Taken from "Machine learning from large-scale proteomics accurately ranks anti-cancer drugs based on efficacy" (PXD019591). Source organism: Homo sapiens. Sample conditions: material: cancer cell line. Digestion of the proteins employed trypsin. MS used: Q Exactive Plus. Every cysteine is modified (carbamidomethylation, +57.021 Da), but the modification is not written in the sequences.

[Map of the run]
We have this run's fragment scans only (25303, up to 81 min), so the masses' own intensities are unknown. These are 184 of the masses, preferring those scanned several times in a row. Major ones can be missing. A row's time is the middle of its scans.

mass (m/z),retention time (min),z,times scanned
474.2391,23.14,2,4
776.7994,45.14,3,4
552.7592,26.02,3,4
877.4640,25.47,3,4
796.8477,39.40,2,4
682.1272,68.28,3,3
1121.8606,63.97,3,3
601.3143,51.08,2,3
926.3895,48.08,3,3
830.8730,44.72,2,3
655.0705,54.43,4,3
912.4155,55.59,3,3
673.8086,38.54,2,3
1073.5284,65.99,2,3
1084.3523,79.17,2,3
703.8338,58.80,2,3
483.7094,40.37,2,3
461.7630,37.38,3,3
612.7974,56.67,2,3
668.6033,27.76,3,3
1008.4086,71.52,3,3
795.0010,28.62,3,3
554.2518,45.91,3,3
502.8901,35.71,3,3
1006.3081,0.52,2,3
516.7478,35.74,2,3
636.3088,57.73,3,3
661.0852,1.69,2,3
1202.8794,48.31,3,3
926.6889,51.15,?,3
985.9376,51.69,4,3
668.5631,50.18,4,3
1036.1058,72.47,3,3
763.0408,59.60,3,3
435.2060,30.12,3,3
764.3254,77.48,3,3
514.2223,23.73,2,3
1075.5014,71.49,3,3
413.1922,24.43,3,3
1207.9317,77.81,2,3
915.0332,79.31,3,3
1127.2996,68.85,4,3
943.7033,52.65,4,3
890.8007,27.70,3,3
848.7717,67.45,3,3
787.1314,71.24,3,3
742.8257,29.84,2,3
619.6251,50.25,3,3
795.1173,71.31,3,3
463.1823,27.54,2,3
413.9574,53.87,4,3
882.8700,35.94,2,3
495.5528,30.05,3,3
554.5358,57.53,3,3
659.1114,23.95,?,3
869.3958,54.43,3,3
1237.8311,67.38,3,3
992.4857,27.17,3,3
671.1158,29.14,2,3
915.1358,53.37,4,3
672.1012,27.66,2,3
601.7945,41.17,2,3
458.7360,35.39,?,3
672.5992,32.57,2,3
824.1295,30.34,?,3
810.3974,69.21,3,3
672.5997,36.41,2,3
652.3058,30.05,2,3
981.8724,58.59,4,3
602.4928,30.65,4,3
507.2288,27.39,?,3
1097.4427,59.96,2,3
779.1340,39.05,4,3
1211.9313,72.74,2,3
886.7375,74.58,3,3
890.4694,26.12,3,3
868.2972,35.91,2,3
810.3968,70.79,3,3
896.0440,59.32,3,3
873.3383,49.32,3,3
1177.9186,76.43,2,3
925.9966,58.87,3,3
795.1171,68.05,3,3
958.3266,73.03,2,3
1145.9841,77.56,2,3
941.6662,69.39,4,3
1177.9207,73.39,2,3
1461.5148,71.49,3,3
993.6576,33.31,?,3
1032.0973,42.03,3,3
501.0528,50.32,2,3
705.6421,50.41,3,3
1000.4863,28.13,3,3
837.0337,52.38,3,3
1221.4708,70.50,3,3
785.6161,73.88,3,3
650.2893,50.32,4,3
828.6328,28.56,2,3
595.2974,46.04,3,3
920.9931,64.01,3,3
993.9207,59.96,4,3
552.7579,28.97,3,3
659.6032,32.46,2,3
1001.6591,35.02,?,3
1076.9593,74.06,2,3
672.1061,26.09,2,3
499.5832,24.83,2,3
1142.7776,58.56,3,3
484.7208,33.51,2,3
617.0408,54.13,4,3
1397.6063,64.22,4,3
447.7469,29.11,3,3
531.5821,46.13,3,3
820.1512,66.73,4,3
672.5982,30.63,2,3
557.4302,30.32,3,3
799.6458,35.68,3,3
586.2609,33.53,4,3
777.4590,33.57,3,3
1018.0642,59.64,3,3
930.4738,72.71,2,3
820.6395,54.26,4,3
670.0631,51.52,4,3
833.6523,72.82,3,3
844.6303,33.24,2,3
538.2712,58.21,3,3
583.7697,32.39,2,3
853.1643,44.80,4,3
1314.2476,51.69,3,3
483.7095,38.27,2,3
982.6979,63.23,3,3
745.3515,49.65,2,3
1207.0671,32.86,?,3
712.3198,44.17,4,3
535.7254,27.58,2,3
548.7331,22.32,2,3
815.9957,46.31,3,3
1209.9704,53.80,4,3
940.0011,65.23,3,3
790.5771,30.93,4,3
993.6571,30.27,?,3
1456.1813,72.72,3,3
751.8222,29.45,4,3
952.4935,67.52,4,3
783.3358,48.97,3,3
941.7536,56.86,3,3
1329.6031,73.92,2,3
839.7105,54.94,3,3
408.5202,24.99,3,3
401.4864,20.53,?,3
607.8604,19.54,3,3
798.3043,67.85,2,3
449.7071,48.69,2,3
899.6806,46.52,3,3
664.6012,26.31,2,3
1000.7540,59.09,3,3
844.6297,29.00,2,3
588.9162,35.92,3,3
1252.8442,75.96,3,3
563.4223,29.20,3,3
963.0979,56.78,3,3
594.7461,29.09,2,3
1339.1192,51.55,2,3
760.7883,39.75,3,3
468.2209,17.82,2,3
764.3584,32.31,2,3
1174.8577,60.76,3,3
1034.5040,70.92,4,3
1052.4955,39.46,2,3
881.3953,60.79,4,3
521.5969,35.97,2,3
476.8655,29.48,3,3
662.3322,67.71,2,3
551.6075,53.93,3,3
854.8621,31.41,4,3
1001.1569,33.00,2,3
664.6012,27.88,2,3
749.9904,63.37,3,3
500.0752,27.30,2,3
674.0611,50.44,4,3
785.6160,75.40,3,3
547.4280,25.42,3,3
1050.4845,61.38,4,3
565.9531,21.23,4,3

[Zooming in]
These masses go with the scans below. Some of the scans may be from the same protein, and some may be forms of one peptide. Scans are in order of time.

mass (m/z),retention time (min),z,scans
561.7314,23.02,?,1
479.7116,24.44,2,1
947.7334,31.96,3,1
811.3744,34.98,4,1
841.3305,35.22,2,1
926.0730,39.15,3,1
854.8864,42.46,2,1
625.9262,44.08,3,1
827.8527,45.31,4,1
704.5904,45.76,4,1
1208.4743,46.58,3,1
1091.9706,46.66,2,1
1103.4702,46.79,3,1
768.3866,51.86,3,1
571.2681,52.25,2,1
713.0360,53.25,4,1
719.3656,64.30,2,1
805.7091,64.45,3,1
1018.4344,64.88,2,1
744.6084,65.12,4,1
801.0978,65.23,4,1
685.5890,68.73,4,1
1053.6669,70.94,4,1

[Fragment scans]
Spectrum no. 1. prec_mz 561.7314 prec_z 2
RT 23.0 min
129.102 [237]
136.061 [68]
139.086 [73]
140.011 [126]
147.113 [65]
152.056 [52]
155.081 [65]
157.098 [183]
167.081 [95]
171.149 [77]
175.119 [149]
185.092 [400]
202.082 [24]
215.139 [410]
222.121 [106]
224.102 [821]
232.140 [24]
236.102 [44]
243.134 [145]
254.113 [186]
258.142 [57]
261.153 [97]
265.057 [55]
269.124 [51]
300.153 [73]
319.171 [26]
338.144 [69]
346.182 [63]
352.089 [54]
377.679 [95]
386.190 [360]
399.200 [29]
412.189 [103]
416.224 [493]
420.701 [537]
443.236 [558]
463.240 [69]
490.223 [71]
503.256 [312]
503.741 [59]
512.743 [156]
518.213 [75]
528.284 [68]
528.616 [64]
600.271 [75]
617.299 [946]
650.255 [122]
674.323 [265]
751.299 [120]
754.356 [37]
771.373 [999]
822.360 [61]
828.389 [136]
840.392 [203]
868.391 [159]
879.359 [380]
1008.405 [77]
Suggested sequence: SPS(+79.97)PGNSPSGR
Conf.: very high, 99%
Protein: Mitogen-activated protein kinase kinase kinase 1 (MAP3K1, Q13233)
Peak identities:
mz,ion
771.373,y8
617.299,y6
420.701,y9-H3PO4 2+
416.224,y4
185.092,b2
386.190,y8 2+
503.256,y5
674.323,y7
840.392,y9-H3PO4
254.113,b3-H3PO4
157.098,a2
512.743,precursor-H3PO4 2+
175.119,y1
377.679,y8-NH3 2+
167.081,b2-H2O
518.213,y10 2+
600.271,y6-NH3
155.081,int(PG)
265.057,int(PS(+79.97))
352.089,b3
269.124,int(PGN)
399.200,y4-NH3
319.171,y3
232.140,y2
202.082,int(NS)

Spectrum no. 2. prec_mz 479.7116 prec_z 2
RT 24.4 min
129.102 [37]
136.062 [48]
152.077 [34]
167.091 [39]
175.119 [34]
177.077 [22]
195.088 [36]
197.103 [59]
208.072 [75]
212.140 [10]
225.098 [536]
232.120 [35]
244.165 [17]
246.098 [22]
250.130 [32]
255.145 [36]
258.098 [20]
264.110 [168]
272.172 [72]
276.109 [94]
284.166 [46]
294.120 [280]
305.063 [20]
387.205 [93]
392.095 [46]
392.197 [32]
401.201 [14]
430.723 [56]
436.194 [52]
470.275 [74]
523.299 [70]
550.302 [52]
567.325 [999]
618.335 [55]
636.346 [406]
Suggested sequence: SHS(+79.97)PPTPR
Conf.: very high, 99%
Protein: tRNA (guanine(26)-N(2))-dimethyltransferase (TRMT1, Q9NXH9)
Peak identities:
mz,ion
567.325,y5
225.098,b2
636.346,y6-H3PO4
294.120,b3-H3PO4
387.205,y7-H3PO4 2+
470.275,y4
272.172,y2
197.103,a2
430.723,precursor-H3PO4 2+
550.302,y5-NH3
436.194,y7 2+
392.095,b3
284.166,y5 2+
255.145,y2-NH3
175.119,y1
305.063,int(HS(+79.97))

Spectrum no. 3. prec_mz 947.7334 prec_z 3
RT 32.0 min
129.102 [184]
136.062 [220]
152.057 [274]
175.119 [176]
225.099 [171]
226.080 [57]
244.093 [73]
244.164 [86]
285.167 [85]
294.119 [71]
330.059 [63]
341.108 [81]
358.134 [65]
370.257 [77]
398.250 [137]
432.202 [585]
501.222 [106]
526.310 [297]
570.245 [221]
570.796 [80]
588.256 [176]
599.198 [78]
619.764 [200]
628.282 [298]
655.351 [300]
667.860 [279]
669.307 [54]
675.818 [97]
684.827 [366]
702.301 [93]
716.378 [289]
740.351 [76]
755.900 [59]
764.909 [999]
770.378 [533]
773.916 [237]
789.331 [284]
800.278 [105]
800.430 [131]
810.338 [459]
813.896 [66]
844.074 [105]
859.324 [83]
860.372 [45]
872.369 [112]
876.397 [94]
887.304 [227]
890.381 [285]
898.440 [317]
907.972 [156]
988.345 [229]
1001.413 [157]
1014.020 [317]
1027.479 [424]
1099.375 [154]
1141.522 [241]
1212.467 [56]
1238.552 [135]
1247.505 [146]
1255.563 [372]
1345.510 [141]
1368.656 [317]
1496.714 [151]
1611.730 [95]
Suggested sequence: RQLQEDQENNLQDNQTSNSS(+79.97)PCR
Conf.: very high, 99%
Protein: PHD finger protein 3 (PHF3, Q92576)
Peak identities:
mz,ion
432.202,y3
770.378,b6
1027.479,b8
1255.563,b10
684.827,b11 2+
1368.656,b11
898.440,b7
655.351,b5
628.282,b10 2+
526.310,b4
890.381,y8-H3PO4
789.331,y7-H3PO4
1141.522,b9
988.345,y8
887.304,y7
619.764,b10-NH3 2+
175.119,y1
588.256,y5-H3PO4
1099.375,y9-NH3
1496.714,b12
1247.505,y11-H3PO4
398.250,b3
1238.552,b10-NH3
501.222,y4-H3PO4
800.278,y6
675.818,b11-H2O 2+
1611.730,b13
702.301,y6-H3PO4
285.167,b2
599.198,y4
370.257,a3
740.351,b12-NH3 2+
244.093,int(DQ)
358.134,int(ENN)

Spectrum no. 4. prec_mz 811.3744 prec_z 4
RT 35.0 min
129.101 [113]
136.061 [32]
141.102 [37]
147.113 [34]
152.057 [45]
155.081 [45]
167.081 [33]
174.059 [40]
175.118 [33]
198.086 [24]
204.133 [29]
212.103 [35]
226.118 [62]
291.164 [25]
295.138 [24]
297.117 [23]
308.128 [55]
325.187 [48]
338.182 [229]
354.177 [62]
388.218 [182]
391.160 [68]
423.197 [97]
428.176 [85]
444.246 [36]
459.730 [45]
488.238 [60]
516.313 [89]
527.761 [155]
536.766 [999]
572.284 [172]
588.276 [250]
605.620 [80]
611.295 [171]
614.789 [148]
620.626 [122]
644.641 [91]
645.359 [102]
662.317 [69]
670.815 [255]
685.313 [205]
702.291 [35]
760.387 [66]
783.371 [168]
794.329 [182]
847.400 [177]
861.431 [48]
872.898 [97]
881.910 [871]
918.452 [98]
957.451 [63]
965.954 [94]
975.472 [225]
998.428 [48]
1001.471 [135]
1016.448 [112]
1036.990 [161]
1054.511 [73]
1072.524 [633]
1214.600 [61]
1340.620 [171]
Suggested sequence: (+42.01)-MEEGGRDKAPVQPQQS(+79.97)PAAAPGGTDEKPSGK
Conf.: very high, 99%
Protein: 26S proteasome non-ATPase regulatory subunit 2 (PSMD2, Q13200)
Peak identities:
mz,ion
536.766,y11 2+
881.910,b16-H3PO4 2+
1072.524,y11
670.815,b12 2+
975.472,y10
388.218,y4
847.400,b15 2+
572.284,y12 2+
1340.620,b12
783.371,b14 2+
1036.990,b20-H3PO4 2+
527.761,y11-H2O 2+
1001.471,b19-H3PO4 2+
129.101,y1-H2O
1016.448,b9
645.359,y6
918.452,y9
965.954,b18-H3PO4 2+
516.313,y5
428.176,int(PGGTD)
1054.511,y11-H2O
760.387,y7
354.177,int(QPQ)
226.118,int(QP)
1214.600,y13
488.238,y10 2+
861.431,y8
325.187,int(PVQ)
998.428,b9-H2O
155.081,int(PG)
459.730,y9 2+
174.059,b1
212.103,int(PGG)
702.291,b6
147.113,y1
204.133,y2
291.164,y3

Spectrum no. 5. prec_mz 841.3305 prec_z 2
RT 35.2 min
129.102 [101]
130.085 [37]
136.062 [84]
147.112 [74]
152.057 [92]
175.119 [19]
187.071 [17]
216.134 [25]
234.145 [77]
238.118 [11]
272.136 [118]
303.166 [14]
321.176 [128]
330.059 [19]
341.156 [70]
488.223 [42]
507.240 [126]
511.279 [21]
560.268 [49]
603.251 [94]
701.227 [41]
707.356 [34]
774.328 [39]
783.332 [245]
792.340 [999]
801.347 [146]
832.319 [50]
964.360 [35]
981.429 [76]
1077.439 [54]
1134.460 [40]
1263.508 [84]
Suggested sequence: RDS(+79.97)FDNCSLGESSK
Conf.: very high, 99%
Protein: Telomere-associated protein RIF1 (RIF1, Q5UIP0)
Peak identities:
mz,ion
792.340,precursor-H3PO4 2+
321.176,y3
507.240,y5
272.136,b2
129.102,y1-H2O
603.251,b5-H3PO4
1263.508,b11-H3PO4
234.145,y2
981.429,y9
147.112,y1
341.156,b3-H3PO4
1077.439,b9-H3PO4
832.319,precursor-H2O 2+
488.223,b4-H3PO4
701.227,b5
1134.460,b10-H3PO4
130.085,y1-NH3
964.360,b8-H3PO4
707.356,y7
216.134,y2-H2O
187.071,int(GE)
303.166,y3-H2O

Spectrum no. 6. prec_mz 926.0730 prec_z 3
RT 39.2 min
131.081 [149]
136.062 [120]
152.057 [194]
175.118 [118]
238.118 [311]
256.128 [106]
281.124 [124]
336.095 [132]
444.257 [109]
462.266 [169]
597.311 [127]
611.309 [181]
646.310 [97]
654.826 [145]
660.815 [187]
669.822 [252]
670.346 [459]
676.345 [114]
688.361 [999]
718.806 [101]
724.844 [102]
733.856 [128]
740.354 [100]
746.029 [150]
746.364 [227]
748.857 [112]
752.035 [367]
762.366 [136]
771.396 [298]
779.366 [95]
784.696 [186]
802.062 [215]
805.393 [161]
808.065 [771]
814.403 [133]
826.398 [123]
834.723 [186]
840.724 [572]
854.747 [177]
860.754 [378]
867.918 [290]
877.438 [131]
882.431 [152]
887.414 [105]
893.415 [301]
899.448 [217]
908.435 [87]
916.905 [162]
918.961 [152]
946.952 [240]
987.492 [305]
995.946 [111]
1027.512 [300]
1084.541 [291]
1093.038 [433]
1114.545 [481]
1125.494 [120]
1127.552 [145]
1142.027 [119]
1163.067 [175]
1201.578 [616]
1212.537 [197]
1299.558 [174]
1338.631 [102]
Suggested sequence: SAPAS(+79.97)PNHAGVLSAHSSGAQT(+79.97)PESLSR
Conf.: high, 90%
Close rivals: S(+79.97)APASPNHAGVLSAHSSGAQT(+79.97)PESLSR [very low, 5%]
The site of the modification is ambiguous.
Protein: Forkhead box protein K2 (FOXK2, Q01167)
Peak identities, taking the likeliest candidate:
mz,ion
688.361,y6
1201.578,y12-H3PO4
1114.545,y11-H3PO4
670.346,y6-H2O
1093.038,y22-H3PO4 2+
238.118,b3-H2O
987.492,y20-H3PO4 2+
893.415,precursor-H3PO4 3+
1027.512,y10-H3PO4
771.396,y7-H3PO4
1084.541,b12-H3PO4
669.822,y13-H3PO4 2+
899.448,y8-H3PO4
1212.537,y11
1299.558,y12
462.266,y4
805.393,y16-H3PO4 2+
918.961,y19-H3PO4 2+
131.081,a2
336.095,int(PAS(+79.97))
733.856,b16-H3PO4 2+
1125.494,y10
1142.027,y22 2+
175.118,y1
748.857,y15-H3PO4 2+
995.946,b21-H3PO4 2+
444.257,y4-H2O
256.128,b3
1338.631,y13-H3PO4
718.806,y13 2+

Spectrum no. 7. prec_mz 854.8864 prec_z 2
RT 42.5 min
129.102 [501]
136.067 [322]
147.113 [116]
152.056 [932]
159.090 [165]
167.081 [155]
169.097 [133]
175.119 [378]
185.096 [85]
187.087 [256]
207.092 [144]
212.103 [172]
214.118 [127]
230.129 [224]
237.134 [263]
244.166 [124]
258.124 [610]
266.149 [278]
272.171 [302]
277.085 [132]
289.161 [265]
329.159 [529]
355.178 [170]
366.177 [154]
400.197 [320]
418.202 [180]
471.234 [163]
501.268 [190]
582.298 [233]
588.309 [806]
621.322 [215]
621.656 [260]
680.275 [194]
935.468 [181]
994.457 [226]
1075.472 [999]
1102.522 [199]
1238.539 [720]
Suggested sequence: AWAAAYGNNSDGIENR
Conf.: very high, 99%
Protein: Zinc finger Y-chromosomal protein (ZFY, P08048) (or a close relative)
Peak identities:
mz,ion
1075.472,y10
588.309,y5
1238.539,y11
258.124,b2
329.159,b3
175.119,y1
400.197,b4
289.161,y2
230.129,a2
418.202,y3
159.090,immonium W
471.234,b5
214.118,int(AAA)

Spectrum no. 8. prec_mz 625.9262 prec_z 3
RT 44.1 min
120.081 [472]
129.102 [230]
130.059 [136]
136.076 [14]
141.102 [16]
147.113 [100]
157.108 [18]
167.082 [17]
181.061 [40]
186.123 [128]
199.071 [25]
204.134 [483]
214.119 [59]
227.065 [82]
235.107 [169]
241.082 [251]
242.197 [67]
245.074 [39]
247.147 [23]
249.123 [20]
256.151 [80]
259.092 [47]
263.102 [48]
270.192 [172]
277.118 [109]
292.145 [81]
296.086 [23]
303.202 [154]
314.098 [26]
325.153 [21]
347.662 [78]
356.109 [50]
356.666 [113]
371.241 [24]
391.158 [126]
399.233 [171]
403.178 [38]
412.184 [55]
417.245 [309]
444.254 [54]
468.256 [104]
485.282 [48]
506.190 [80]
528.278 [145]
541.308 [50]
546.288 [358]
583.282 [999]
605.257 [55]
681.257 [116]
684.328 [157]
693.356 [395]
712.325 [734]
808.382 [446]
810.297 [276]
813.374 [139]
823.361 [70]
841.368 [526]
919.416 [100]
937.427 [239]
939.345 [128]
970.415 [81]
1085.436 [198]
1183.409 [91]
Suggested sequence: RIES(+79.97)DEEEDFENVGK
Conf.: very high, 99%
Protein: Remodeling and spacing factor 1 (RSF1, Q96T23)
Peak identities:
mz,ion
583.282,b5-H3PO4
712.325,b6-H3PO4
841.368,b7-H3PO4
204.134,y2
120.081,immonium F
808.382,y7
693.356,y6
546.288,y5
417.245,y4
810.297,b6
241.082,int(EE-H2O)
937.427,y8
129.102,y1-H2O
1085.436,b9-H3PO4
270.192,b2
399.233,b3
235.107,int(DF-CO)
303.202,y3
528.278,y5-H2O
939.345,b7
186.123,y2-H2O
391.158,int(FEN)
681.257,b5
356.666,b6-H3PO4 2+
277.118,int(FE)
468.256,b4-H3PO4
919.416,y8-H2O
147.113,y1
1183.409,b9
227.065,int(DE-H2O)
292.145,b5-H3PO4 2+
970.415,b8-H3PO4
506.190,int(DFEN)
242.197,a2
214.119,int(NV)
263.102,int(DF)
259.092,int(EE)
245.074,int(DE)
371.241,a3
249.123,int(FE-CO)

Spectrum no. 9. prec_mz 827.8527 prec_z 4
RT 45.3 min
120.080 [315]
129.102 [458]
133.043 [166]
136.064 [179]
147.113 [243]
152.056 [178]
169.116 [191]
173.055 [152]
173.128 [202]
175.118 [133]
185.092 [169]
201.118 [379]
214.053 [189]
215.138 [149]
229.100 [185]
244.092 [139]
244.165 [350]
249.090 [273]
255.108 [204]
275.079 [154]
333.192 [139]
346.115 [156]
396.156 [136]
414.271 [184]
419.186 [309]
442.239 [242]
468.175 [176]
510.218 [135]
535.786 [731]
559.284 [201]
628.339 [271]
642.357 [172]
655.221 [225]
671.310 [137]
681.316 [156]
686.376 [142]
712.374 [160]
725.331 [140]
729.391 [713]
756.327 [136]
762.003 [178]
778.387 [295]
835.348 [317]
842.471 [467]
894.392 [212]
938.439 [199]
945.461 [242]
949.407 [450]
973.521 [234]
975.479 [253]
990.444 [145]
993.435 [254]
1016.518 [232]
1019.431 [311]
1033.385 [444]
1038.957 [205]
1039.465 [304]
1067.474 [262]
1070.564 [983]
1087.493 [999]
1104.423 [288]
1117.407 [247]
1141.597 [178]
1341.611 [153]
Suggested sequence: SPHS(+79.97)PS(+79.97)PIATPPSQSSSCSDAPMLSTVHSAK
Conf.: low, 60%
Close rivals: S(+79.97)PHS(+79.97)PSPIATPPSQSSSCSDAPMLSTVHSAK [very low, 15%]; S(+79.97)PHSPS(+79.97)PIATPPSQSSSCSDAPMLSTVHSAK [very low, 10%]; other [very low, 15%]
The site of the modification is ambiguous.
Protein: Bcl-2-associated transcription factor 1 (BCLAF1, Q9NYF8), if the peptide is right
Peak identities, taking the likeliest candidate:
mz,ion
1087.493,y21 2+
1070.564,y10
535.786,y10 2+
729.391,y7
842.471,y8
129.102,y1-H2O
1039.465,y20 2+ iso1
1117.407,b10-H2O
147.113,y1
442.239,y4
973.521,y9
655.221,b6-H3PO4
1038.957,y20 2+
1141.597,y11
642.357,y6
185.092,b2
133.043,immonium C(cam)
990.444,y19 2+
725.331,y21 3+

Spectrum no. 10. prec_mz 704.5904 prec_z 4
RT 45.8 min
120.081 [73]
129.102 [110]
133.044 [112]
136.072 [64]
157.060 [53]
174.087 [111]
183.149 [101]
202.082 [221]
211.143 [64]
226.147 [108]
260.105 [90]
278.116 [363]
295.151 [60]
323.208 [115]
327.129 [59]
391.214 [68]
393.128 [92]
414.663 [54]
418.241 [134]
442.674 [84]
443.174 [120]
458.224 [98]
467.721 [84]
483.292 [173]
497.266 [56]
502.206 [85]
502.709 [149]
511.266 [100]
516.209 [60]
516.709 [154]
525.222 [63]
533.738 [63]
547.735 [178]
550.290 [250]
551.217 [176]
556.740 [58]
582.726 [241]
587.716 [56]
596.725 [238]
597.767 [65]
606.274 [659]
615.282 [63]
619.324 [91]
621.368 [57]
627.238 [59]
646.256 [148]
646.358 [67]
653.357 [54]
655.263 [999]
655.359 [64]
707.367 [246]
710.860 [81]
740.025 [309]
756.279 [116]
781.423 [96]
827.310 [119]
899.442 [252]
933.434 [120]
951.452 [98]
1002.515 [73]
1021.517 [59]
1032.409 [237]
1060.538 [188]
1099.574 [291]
Suggested sequence: NSGEPLPPKPGPGS(+79.97)PSHPGALDLDGVSR
Conf.: high, 85%
Close rivals: other [very low, 15%]
Protein: SH3 and PX domain-containing protein 2B (SH3PXD2B, A1X283)
Peak identities:
mz,ion
740.025,y22 3+
1099.574,y11
899.442,y19-H3PO4 2+
550.290,y11 2+
202.082,b2
1060.538,y22-H3PO4 2+
418.241,y4
323.208,int(PPK)
174.087,a2
710.860,y14 2+
1002.515,y10
646.358,y6

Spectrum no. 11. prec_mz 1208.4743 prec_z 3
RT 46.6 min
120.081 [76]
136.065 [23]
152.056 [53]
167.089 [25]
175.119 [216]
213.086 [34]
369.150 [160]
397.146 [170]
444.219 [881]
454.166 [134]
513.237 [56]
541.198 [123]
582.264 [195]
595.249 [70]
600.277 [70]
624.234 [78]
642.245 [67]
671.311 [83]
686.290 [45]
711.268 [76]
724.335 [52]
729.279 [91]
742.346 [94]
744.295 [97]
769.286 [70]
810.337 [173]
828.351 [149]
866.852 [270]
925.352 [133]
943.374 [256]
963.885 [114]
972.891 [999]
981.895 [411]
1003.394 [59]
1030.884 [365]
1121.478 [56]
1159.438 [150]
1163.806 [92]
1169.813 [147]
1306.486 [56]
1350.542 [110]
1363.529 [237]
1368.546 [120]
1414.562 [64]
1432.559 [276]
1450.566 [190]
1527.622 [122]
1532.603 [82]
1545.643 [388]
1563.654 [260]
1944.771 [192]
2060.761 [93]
Suggested sequence: DSGHGSTSVDSEGFSIPDTGSHCSSEYAASS(+79.97)PGDR
Conf.: high, 95%
Protein: Mismatch repair endonuclease PMS2 (PMS2, P54278)
Peak identities:
mz,ion
444.219,y4
981.895,y19-H3PO4 2+
1545.643,b16-H2O
1030.884,y19 2+
1432.559,b15-H2O
1563.654,b16
943.374,b10
1363.529,b14
175.119,y1
1450.566,b15
810.337,b9-H2O
397.146,b4
369.150,a4
1159.438,b12
828.351,b9
454.166,b5
541.198,b6
1368.546,y13-H3PO4
742.346,y8-H3PO4
2060.761,y19
729.279,b8
671.311,y7-H3PO4
624.234,b7-H2O
120.081,immonium F
711.268,b8-H2O
600.277,y6-H3PO4
595.249,int(PDTGSH)
769.286,y7
642.245,b7
1003.394,y9
1121.478,y11-H3PO4
513.237,y5-H3PO4
1306.486,y12
213.086,int(PD)

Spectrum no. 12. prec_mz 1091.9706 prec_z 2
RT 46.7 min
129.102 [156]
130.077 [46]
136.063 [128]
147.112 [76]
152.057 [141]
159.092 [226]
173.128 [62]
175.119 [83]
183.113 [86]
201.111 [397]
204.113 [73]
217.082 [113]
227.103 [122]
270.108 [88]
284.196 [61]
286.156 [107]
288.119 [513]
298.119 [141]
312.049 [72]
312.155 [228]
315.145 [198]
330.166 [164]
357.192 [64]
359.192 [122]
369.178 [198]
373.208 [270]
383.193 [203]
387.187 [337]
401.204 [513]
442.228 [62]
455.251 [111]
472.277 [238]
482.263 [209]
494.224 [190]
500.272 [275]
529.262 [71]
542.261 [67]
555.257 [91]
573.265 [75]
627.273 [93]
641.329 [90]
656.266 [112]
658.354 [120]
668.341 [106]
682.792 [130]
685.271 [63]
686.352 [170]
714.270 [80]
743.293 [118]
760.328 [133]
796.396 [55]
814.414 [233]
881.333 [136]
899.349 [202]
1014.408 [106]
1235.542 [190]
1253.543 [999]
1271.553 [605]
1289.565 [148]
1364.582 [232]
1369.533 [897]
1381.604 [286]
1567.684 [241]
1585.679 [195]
Suggested sequence: LSEAVWQPEEHYSSS(+79.97)PEK
Conf.: moderate, 70%
Close rivals: LSEAVWQPEEHYSS(+79.97)SPEK [very low, 20%]; LSEAVWQPEEHYS(+79.97)SSPEK [very low, 10%]
The site of the modification is ambiguous.
Protein: DmX-like protein 1 (DMXL1, Q9Y485)
Peak identities, taking the likeliest candidate:
mz,ion
1369.533,y11
1271.553,y11-H3PO4
288.119,int(SEA)
401.204,b4
387.187,int(SEAV)
500.272,b5
373.208,y3
472.277,a5
814.414,b7
312.155,b3-H2O
159.092,immonium W
482.263,b5-H2O
383.193,b4-H2O
315.145,int(WQ)
1585.679,y13-H3PO4
686.352,b6
330.166,b3
129.102,y1-H2O
227.103,int(PE)
658.354,a6
217.082,int(SE)
656.266,int(PEEHY)
286.156,int(VW)
668.341,b6-H2O
270.108,int(SEA-H2O)
183.113,b2-H2O
714.270,y6
147.112,y1
529.262,y5-H3PO4
357.192,int(AVW)
685.271,y11 2+
173.128,a2
442.228,y4-H3PO4
796.396,b7-H2O

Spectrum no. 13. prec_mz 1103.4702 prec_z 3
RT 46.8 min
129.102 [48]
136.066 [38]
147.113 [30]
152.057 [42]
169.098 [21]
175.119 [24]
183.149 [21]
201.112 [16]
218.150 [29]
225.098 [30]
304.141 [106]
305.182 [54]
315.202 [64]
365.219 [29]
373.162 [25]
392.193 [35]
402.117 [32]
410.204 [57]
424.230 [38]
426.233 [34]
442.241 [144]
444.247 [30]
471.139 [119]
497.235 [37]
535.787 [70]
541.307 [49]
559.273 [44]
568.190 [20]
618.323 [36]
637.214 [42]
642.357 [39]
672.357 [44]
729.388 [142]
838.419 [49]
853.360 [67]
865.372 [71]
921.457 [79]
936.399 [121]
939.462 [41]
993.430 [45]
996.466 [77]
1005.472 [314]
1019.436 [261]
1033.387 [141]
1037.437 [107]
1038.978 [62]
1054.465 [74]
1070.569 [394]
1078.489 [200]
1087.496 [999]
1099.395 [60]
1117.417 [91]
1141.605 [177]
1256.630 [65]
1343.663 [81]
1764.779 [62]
Suggested sequence: S(+79.97)PHS(+79.97)PSPIATPPSQSSSCSDAPMLSTVHSAK
Conf.: high, 90%
Close rivals: S(+79.97)PHSPS(+79.97)PIATPPSQSSSCSDAPMLSTVHSAK [very low, 10%]
The site of the modification is ambiguous.
Protein: Bcl-2-associated transcription factor 1 (BCLAF1, Q9NYF8)
Peak identities, taking the likeliest candidate:
mz,ion
1087.496,y21 2+
1070.569,y10
1078.489,y21-H2O 2+
1141.605,y11
442.241,y4
729.388,y7
936.399,b9-H3PO4
471.139,b4-H3PO4
1037.437,b10-H3PO4
304.141,b3-H3PO4
1117.417,b10-H2O
1343.663,y13
535.787,y10 2+
1256.630,y12
1764.779,y17
1038.978,y20 2+
410.204,int(PPSQ)
305.182,y3
541.307,y5
129.102,y1-H2O
642.357,y6
424.230,y4-H2O
497.235,int(PPSQS)
402.117,b3
147.113,y1
225.098,int(HS)
218.150,y2
169.098,int(AP)
568.190,b5-H3PO4

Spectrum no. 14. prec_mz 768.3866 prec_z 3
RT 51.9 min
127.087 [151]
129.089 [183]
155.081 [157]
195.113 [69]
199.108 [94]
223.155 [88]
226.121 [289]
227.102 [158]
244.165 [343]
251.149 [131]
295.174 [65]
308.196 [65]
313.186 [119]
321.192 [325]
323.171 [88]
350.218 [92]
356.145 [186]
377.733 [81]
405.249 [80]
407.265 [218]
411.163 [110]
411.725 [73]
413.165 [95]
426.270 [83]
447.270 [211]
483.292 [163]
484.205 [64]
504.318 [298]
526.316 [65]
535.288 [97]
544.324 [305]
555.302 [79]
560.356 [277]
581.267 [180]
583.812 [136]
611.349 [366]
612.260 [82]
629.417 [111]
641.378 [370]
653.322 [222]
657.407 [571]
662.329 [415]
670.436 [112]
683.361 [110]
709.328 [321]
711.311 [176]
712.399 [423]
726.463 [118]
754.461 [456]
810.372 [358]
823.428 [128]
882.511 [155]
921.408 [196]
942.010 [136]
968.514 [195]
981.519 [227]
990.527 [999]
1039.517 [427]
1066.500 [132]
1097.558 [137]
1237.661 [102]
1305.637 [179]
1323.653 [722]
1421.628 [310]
Suggested sequence: AGPPPLVHIPEEGAQTGAGLS(+79.97)PK
Conf.: very high, 99%
Protein: Phospholipid phosphatase-related protein type 3 (PLPPR3, Q6T4P5)
Peak identities:
mz,ion
990.527,y20-H3PO4 2+
1323.653,y14-H3PO4
657.407,int(PPLVHI)
1039.517,y20 2+
712.399,y8-H3PO4
662.329,y14-H3PO4 2+
641.378,int(PPPLVH)
611.349,y7-H3PO4
810.372,y8
244.165,y2
709.328,y7
1421.628,y14
544.324,int(PPLVH)
504.318,int(PPPLV)
226.121,b3
560.356,int(PLVHI)
407.265,int(PPLV)
447.270,int(PLVH)
921.408,y9-NH3
968.514,y11-H3PO4
356.145,int(PEE)
581.267,y5
711.311,y14 2+
483.292,y5-H3PO4
227.102,int(PE)
155.081,int(GP)
882.511,b9
127.087,int(GP-CO)
1097.558,y12-H3PO4
942.010,y19-H3PO4 2+
1066.500,y11
251.149,int(HI)
313.186,y3-H3PO4
683.361,b14 2+
411.163,y3
1237.661,b12
413.165,int(PEEG)
199.108,int(PE-CO)
350.218,int(LVH)
223.155,int(HI-CO)
323.171,b4
426.270,y4-H3PO4
612.260,int(PEEGAQ)
405.249,int(PPPL)
195.113,int(PP)
295.174,a4
308.196,int(PPL)
484.205,int(PEEGA)

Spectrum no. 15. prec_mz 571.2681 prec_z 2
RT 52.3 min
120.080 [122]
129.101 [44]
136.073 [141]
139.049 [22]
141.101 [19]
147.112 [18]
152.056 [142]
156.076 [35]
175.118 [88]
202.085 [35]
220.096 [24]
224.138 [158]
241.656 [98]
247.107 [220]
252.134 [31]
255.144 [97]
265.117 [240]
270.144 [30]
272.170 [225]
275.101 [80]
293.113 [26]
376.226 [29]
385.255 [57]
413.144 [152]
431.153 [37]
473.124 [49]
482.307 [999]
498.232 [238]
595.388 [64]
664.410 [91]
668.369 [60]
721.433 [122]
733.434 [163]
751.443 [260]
Suggested sequence: EYSS(+79.97)LPLPR
Conf.: high, 90%
Close rivals: EYS(+79.97)SLPLPR [very low, 5%]
The site of the modification is ambiguous.
Protein: Inositol 1,4,5-triphosphate receptor associated 2 (IRAG2, Q12912)
Peak identities, taking the likeliest candidate:
mz,ion
482.307,y4
751.443,y7-H3PO4
265.117,a2
498.232,y8-NH3 2+
272.170,y2
136.073,immonium Y
241.656,y4 2+
255.144,y2-NH3
664.410,y6-H3PO4
175.118,y1
275.101,b2-H2O
595.388,y5
385.255,y3
376.226,y7-H3PO4 2+
293.113,b2

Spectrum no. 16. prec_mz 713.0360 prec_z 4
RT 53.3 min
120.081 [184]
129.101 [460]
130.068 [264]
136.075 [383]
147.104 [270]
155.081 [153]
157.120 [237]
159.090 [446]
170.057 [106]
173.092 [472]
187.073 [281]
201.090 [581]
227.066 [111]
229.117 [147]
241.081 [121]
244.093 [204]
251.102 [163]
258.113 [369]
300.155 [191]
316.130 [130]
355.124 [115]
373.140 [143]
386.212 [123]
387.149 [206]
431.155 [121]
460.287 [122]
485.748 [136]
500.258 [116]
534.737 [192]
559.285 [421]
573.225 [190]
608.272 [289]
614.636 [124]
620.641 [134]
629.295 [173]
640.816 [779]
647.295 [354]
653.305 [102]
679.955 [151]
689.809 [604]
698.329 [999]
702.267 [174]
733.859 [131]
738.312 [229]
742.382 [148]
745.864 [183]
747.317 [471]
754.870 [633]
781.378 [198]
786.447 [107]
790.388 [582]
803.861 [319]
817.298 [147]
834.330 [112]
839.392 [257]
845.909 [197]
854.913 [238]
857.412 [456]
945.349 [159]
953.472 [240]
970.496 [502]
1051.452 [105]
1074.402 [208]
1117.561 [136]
Suggested sequence: AEGEWEDQEALDYFS(+79.97)DKES(+79.97)GKQK
Conf.: very high, 98%
Protein: Bcl-2-associated transcription factor 1 (BCLAF1, Q9NYF8)
Peak identities:
mz,ion
689.809,y11-H3PO4 2+
201.090,b2
173.092,a2
747.317,y12-H3PO4 2+
129.101,y1-H2O
159.090,immonium W
136.075,immonium Y
258.113,b3
803.861,y13-H3PO4 2+
608.272,y10-H3PO4 2+
839.392,y14-H3PO4 2+
738.312,y6-H2O
1074.402,b9
387.149,b4
534.737,y9-H3PO4 2+
300.155,int(ALD)
573.225,b5
120.081,immonium F
702.267,b6
945.349,b8
817.298,b7
460.287,y4
431.155,int(WED)
786.447,y7-H3PO4

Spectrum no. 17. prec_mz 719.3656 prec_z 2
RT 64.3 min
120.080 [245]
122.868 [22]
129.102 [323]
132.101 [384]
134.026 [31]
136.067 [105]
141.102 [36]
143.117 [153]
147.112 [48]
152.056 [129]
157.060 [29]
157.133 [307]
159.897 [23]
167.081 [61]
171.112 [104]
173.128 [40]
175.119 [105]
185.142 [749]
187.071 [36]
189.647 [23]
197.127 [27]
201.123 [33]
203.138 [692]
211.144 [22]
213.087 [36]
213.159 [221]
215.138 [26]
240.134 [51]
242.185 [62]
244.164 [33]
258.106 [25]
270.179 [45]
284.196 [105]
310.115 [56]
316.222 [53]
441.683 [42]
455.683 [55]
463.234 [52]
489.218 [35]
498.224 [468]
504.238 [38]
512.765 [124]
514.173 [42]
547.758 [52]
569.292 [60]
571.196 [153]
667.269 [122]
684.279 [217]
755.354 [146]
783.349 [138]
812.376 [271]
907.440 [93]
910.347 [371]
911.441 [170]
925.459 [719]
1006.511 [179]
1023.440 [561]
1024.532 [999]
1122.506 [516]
Suggested sequence: IKT(+79.97)EDGEGIVIAL
Conf.: very high, 99%
Protein: Forkhead box protein K2 (FOXK2, Q01167)
Peak identities:
mz,ion
1024.532,b10-H3PO4
925.459,b9-H3PO4
203.138,y2
1023.440,b9
1122.506,b10
132.101,y1
910.347,b8
812.376,b8-H3PO4
213.159,int(IV)
143.117,int(GI-CO)
755.354,b7-H3PO4
512.765,b10-H3PO4 2+
667.269,b5
284.196,int(VIA)
171.112,int(GI)
242.185,b2
569.292,b5-H3PO4
310.115,int(KT(+79.97))
455.683,b8 2+
316.222,y3
463.234,b9-H3PO4 2+
270.179,int(GIV)
187.071,int(GE)

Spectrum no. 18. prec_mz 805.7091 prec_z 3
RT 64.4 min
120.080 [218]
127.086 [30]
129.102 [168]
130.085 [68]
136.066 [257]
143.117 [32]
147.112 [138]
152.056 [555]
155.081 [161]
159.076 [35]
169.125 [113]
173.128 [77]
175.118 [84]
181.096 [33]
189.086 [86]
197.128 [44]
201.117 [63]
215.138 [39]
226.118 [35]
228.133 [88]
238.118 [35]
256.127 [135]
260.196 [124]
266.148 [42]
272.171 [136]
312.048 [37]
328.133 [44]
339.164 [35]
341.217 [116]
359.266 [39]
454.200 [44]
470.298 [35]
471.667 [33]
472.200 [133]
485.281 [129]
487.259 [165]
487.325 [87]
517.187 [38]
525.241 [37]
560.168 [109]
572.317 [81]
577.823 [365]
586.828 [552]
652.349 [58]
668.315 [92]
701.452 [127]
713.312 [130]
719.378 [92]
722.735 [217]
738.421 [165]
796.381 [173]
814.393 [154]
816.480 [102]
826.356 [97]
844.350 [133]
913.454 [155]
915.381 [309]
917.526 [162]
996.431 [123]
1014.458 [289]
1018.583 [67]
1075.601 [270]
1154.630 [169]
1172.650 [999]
Suggested sequence: STSDGS(+79.97)PVMAVMPGTTDTIQVLK
Conf.: high, 85%
Close rivals: STS(+79.97)DGSPVMAVMPGTTDTIQVLK [very low, 10%]
The site of the modification is ambiguous.
Protein: Endoribonuclease Dicer (DICER1, Q9UPY3)
Peak identities, taking the likeliest candidate:
mz,ion
1172.650,y11
586.828,y11 2+
577.823,y11-H2O 2+
915.381,b10-H3PO4
1014.458,b11-H3PO4
1075.601,y10
1154.630,y11-H2O
129.102,y1-H2O
917.526,y8
155.081,int(PG)
147.112,y1
256.127,int(PGT)
472.200,int(PGTTD)
844.350,b9-H3PO4
713.312,b8-H3PO4
701.452,y6
260.196,y2
341.217,int(IQV)
816.480,y7
228.133,int(QV)
487.325,y4
189.086,b2
130.085,y1-NH3
1018.583,y9
652.349,y12 2+
197.128,int(PV)
215.138,int(TI)
359.266,y3
517.187,b6-H3PO4
238.118,int(PGT-H2O)
159.076,int(GT)
470.298,y4-NH3
127.086,int(PG-CO)

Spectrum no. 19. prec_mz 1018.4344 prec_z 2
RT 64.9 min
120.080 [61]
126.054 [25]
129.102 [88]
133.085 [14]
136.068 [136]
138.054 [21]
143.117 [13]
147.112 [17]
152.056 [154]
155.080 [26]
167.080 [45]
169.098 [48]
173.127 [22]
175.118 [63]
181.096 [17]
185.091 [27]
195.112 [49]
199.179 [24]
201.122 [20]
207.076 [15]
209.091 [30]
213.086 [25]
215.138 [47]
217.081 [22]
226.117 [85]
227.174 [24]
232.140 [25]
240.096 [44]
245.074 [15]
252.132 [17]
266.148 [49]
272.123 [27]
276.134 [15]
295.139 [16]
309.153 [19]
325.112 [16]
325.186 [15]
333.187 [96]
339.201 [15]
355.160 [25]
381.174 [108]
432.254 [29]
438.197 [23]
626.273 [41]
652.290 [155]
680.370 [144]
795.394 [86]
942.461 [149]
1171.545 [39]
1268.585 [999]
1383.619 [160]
Suggested sequence: VGDT(+79.97)SLDPNDFDFTVTGR
Conf.: low, 60%
Close rivals: VGDTS(+79.97)LDPNDFDFTVTGR [low, 40%]
The site of the modification is ambiguous.
Protein: Methyl-CpG-binding protein 2 (MECP2, P51608)
Peak identities, taking the likeliest candidate:
mz,ion
1268.585,y11
1383.619,y12
942.461,y8
680.370,y6
333.187,y3
129.102,a2
795.394,y7
175.118,y1
120.080,immonium F
1171.545,y10
432.254,y4
272.123,b3
185.091,int(DP-CO)
355.160,b4-H3PO4
232.140,y2
213.086,int(DP)
173.127,int(SL-CO)
201.122,int(SL)

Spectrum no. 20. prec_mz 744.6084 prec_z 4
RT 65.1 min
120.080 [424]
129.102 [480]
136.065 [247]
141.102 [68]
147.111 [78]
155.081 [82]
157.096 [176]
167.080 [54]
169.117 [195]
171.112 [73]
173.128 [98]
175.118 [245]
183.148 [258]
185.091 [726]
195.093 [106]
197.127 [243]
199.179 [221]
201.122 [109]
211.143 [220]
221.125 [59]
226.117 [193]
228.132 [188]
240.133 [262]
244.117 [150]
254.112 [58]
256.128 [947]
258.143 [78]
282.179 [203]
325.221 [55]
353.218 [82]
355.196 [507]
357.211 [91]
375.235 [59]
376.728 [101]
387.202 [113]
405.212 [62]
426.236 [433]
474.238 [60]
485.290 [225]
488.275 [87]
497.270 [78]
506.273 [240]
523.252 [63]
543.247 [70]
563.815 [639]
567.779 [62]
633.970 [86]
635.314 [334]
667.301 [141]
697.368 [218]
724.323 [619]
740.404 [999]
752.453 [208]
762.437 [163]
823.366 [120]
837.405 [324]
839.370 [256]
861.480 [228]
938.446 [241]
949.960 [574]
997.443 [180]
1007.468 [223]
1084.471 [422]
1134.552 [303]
Suggested sequence: (+42.01)-AAAVAAPLAAGGEEAAATTS(+79.97)VPGS(+79.97)PGLPGRR
Conf.: low, 60%
Close rivals: (+42.01)-AAAVAAPLAAGGEEAAATT(+79.97)SVPGS(+79.97)PGLPGRR [very low, 10%]; (+42.01)-AAAVAAPLAAGGEEAAAT(+79.97)TSVPGS(+79.97)PGLPGRR [very low, 10%]; other [very low, 20%]
The site of the modification is ambiguous.
Protein: Leucine-rich repeat and calponin homology domain-containing protein 4 (LRCH4, O75427), if the peptide is right
Peak identities, taking the likeliest candidate:
mz,ion
256.128,b3
185.091,b2
355.196,b4
426.236,b5
240.133,int(AAP)
175.118,y1
485.290,y4
752.453,y7
282.179,int(APL)
228.132,a3
157.096,a2
376.728,y7 2+
488.275,y10-H3PO4 2+
353.218,int(AAPL)
497.270,b6
167.080,b2-H2O

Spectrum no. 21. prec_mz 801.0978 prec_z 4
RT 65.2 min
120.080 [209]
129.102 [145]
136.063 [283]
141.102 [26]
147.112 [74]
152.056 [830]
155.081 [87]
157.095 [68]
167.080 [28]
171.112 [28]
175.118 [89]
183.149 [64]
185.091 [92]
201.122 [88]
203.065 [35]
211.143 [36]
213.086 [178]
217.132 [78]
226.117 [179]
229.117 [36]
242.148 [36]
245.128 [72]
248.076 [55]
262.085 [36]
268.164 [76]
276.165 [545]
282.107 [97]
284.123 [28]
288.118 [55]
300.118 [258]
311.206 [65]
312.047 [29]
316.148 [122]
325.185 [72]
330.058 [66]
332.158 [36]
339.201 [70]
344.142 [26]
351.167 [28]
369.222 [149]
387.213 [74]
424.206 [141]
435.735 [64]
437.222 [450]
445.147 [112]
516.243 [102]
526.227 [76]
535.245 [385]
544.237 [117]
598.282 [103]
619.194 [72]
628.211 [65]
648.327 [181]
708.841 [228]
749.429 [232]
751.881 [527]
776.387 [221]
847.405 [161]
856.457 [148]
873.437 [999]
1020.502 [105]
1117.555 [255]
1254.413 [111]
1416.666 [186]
Suggested sequence: TCNS(+79.97)PQNSTDSVSDIVPDSPFPGALGSDTR
Conf.: moderate, 75%
Close rivals: TCNSPQNS(+79.97)TDSVSDIVPDSPFPGALGSDTR [very low, 5%]; other [very low, 20%]
The site of the modification is ambiguous.
Protein: Ubiquitin carboxyl-terminal hydrolase 10 (USP10, Q14694), if the peptide is right
Peak identities, taking the likeliest candidate:
mz,ion
873.437,y9
276.165,y2
437.222,y9 2+
535.245,y5
300.118,int(PDS)
1117.555,y11
708.841,y14 2+
776.387,y8
120.080,immonium F
1416.666,y14
648.327,y6
226.117,int(PQ)
213.086,int(PD)
316.148,int(SDI)
544.237,int(PDSPF)
445.147,b4-H3PO4
1254.413,b11-H2O
1020.502,y10
282.107,int(PDS-H2O)
185.091,int(SP)
175.118,y1
201.122,int(DI-CO)
155.081,int(PG)
217.132,int(PF-CO)
245.128,int(PF)
339.201,int(PGAL)
157.095,int(SP-CO)
332.158,int(SPF)
229.117,int(DI)
262.085,b2
242.148,int(GAL)
203.065,int(DS)
171.112,int(LG)
167.080,int(SP-H2O)

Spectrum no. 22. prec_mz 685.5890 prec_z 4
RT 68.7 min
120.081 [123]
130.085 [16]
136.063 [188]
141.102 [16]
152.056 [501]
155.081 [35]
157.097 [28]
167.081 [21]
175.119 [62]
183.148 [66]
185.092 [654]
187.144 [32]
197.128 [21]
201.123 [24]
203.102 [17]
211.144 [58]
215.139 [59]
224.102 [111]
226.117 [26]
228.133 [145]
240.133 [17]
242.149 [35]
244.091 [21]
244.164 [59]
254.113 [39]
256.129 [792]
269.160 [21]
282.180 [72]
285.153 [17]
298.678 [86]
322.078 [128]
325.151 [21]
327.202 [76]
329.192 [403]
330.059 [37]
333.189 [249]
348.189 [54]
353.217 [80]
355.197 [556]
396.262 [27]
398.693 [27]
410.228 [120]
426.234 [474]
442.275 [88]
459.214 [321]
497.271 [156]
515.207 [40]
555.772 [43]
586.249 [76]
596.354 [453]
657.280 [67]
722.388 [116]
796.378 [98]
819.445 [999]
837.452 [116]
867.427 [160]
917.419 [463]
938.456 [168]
Suggested sequence: (+42.01)-AAAVAAPLAAGGEEAAATTSVPGS(+79.97)PGLPGR
Conf.: high, 90%
Protein: Leucine-rich repeat and calponin homology domain-containing protein 4 (LRCH4, O75427)
Peak identities:
mz,ion
819.445,y9-H3PO4
256.129,b3
185.092,b2
355.197,b4
426.234,b5
917.419,y9
596.354,y6
329.192,y3
459.214,y9 2+
333.189,y7-H3PO4 2+
497.271,b6
228.133,a3
322.078,int(PGS(+79.97))
410.228,y9-H3PO4 2+
722.388,y8-H3PO4
442.275,y4
298.678,y6 2+
353.217,int(AAPL)
327.202,a4
282.180,int(APL)
183.148,int(PL-CO)
175.119,y1
211.144,int(PL)
155.081,int(PG)
242.149,int(AAV)
157.097,a2
244.091,int(GGE)
197.128,int(VP)
167.081,b2-H2O
240.133,int(AAP)
203.102,int(TT)

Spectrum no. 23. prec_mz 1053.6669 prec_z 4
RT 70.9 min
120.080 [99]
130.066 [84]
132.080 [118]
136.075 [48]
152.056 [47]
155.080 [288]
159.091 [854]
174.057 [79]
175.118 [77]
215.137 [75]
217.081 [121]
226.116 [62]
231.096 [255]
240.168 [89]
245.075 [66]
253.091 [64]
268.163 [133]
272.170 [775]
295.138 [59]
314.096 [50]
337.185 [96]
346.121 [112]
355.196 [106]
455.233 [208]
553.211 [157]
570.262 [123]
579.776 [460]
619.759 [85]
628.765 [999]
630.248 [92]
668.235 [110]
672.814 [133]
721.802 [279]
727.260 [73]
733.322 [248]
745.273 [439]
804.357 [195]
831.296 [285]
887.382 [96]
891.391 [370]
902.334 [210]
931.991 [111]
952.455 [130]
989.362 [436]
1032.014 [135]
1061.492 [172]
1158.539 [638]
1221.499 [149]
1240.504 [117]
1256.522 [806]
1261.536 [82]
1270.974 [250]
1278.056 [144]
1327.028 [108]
Suggested sequence: DTFEHDPSES(+79.97)IDEFNKSSATS(+79.97)GDIWPGLSAYDNS(+79.97)PR
Conf.: very low, 10%
Close rivals: DTFEHDPSES(+79.97)IDEFNKSS(+79.97)ATSGDIWPGLSAYDNS(+79.97)PR [very low, 10%]; DTFEHDPSES(+79.97)IDEFNKS(+79.97)SATSGDIWPGLSAYDNS(+79.97)PR [very low, 10%]; DTFEHDPS(+79.97)ESIDEFNKSSATS(+79.97)GDIWPGLSAYDNS(+79.97)PR [very low, 10%]; other [low, 60%]
The site of the modification is ambiguous.
Protein: Bcl-2-associated transcription factor 1 (BCLAF1, Q9NYF8), if the peptide is right
Peak identities, taking the likeliest candidate:
mz,ion
628.765,y11 2+
159.091,immonium W
1256.522,y11
272.170,y2
1158.539,y11-H3PO4
579.776,y11-H3PO4 2+
745.273,b6
989.362,y8
891.391,y8-H3PO4
155.080,int(PG)
831.296,y6
721.802,y12 2+
733.322,y6-H3PO4
902.334,y7
455.233,y4-H3PO4
804.357,y7-H3PO4
1061.492,y10-H3PO4
553.211,y4
268.163,int(PGL)
672.814,y12-H3PO4 2+
570.262,y5-H3PO4
217.081,b2
668.235,y5
355.196,int(PGLS)
120.080,immonium F
630.248,b5
619.759,y11-H2O 2+
175.118,y1
727.260,b12 2+
245.075,int(DE)
253.091,int(HD)
136.075,immonium Y

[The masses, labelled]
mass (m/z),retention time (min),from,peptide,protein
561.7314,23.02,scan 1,SPS(+79.97)PGNSPSGR,MAP3K1
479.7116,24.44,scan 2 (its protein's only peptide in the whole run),SHS(+79.97)PPTPR,TRMT1 (rests on one peptide)
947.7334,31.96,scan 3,RQLQEDQENNLQDNQTSNSS(+79.97)PCR,PHF3
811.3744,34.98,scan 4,(+42.01)-MEEGGRDKAPVQPQQS(+79.97)PAAAPGGTDEKPSGK,PSMD2
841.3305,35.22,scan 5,RDS(+79.97)FDNCSLGESSK,RIF1
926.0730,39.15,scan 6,SAPAS(+79.97)PNHAGVLSAHSSGAQT(+79.97)PESLSR (site uncertain),FOXK2
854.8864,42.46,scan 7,AWAAAYGNNSDGIENR,ZFY (or a close relative)
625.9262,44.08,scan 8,RIES(+79.97)DEEEDFENVGK,RSF1
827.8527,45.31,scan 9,SPHS(+79.97)PS(+79.97)PIATPPSQSSSCSDAPMLSTVHSAK (uncertain),"BCLAF1, if the peptide is right"
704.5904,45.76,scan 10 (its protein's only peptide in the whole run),NSGEPLPPKPGPGS(+79.97)PSHPGALDLDGVSR,SH3PXD2B (rests on one peptide)
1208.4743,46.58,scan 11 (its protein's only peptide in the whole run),DSGHGSTSVDSEGFSIPDTGSHCSSEYAASS(+79.97)PGDR,PMS2 (rests on one peptide)
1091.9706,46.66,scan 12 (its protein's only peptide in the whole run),LSEAVWQPEEHYSSS(+79.97)PEK (site uncertain),DMXL1 (rests on one peptide)
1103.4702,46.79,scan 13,S(+79.97)PHS(+79.97)PSPIATPPSQSSSCSDAPMLSTVHSAK (site uncertain),BCLAF1
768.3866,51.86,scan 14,AGPPPLVHIPEEGAQTGAGLS(+79.97)PK,PLPPR3
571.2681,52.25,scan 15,EYSS(+79.97)LPLPR (site uncertain),IRAG2
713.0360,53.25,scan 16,AEGEWEDQEALDYFS(+79.97)DKES(+79.97)GKQK,BCLAF1
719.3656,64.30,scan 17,IKT(+79.97)EDGEGIVIAL,FOXK2
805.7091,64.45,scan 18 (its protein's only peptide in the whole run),STSDGS(+79.97)PVMAVMPGTTDTIQVLK (site uncertain),DICER1 (rests on one peptide)
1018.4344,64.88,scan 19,VGDT(+79.97)SLDPNDFDFTVTGR (site uncertain),MECP2
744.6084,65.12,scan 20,(+42.01)-AAAVAAPLAAGGEEAAATTS(+79.97)VPGS(+79.97)PGLPGRR (uncertain),"LRCH4, if the peptide is right"
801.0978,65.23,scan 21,TCNS(+79.97)PQNSTDSVSDIVPDSPFPGALGSDTR (uncertain),"USP10, if the peptide is right"
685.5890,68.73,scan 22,(+42.01)-AAAVAAPLAAGGEEAAATTSVPGS(+79.97)PGLPGR,LRCH4
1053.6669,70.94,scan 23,DTFEHDPSES(+79.97)IDEFNKSSATS(+79.97)GDIWPGLSAYDNS(+79.97)PR (only a guess),"BCLAF1, if the peptide is right"

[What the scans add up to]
- Scans 6 and 17: 2 peptides of Forkhead box protein K2 (FOXK2, Q01167). These scans cover residues 369-395 and 632-644 of its 660 residues.
- Scans 13 and 16: 2 peptides of Bcl-2-associated transcription factor 1 (BCLAF1, Q9NYF8). These scans cover residues 225-255 and 371-393 of its 920 residues. Scans 9 and 23 may belong here too.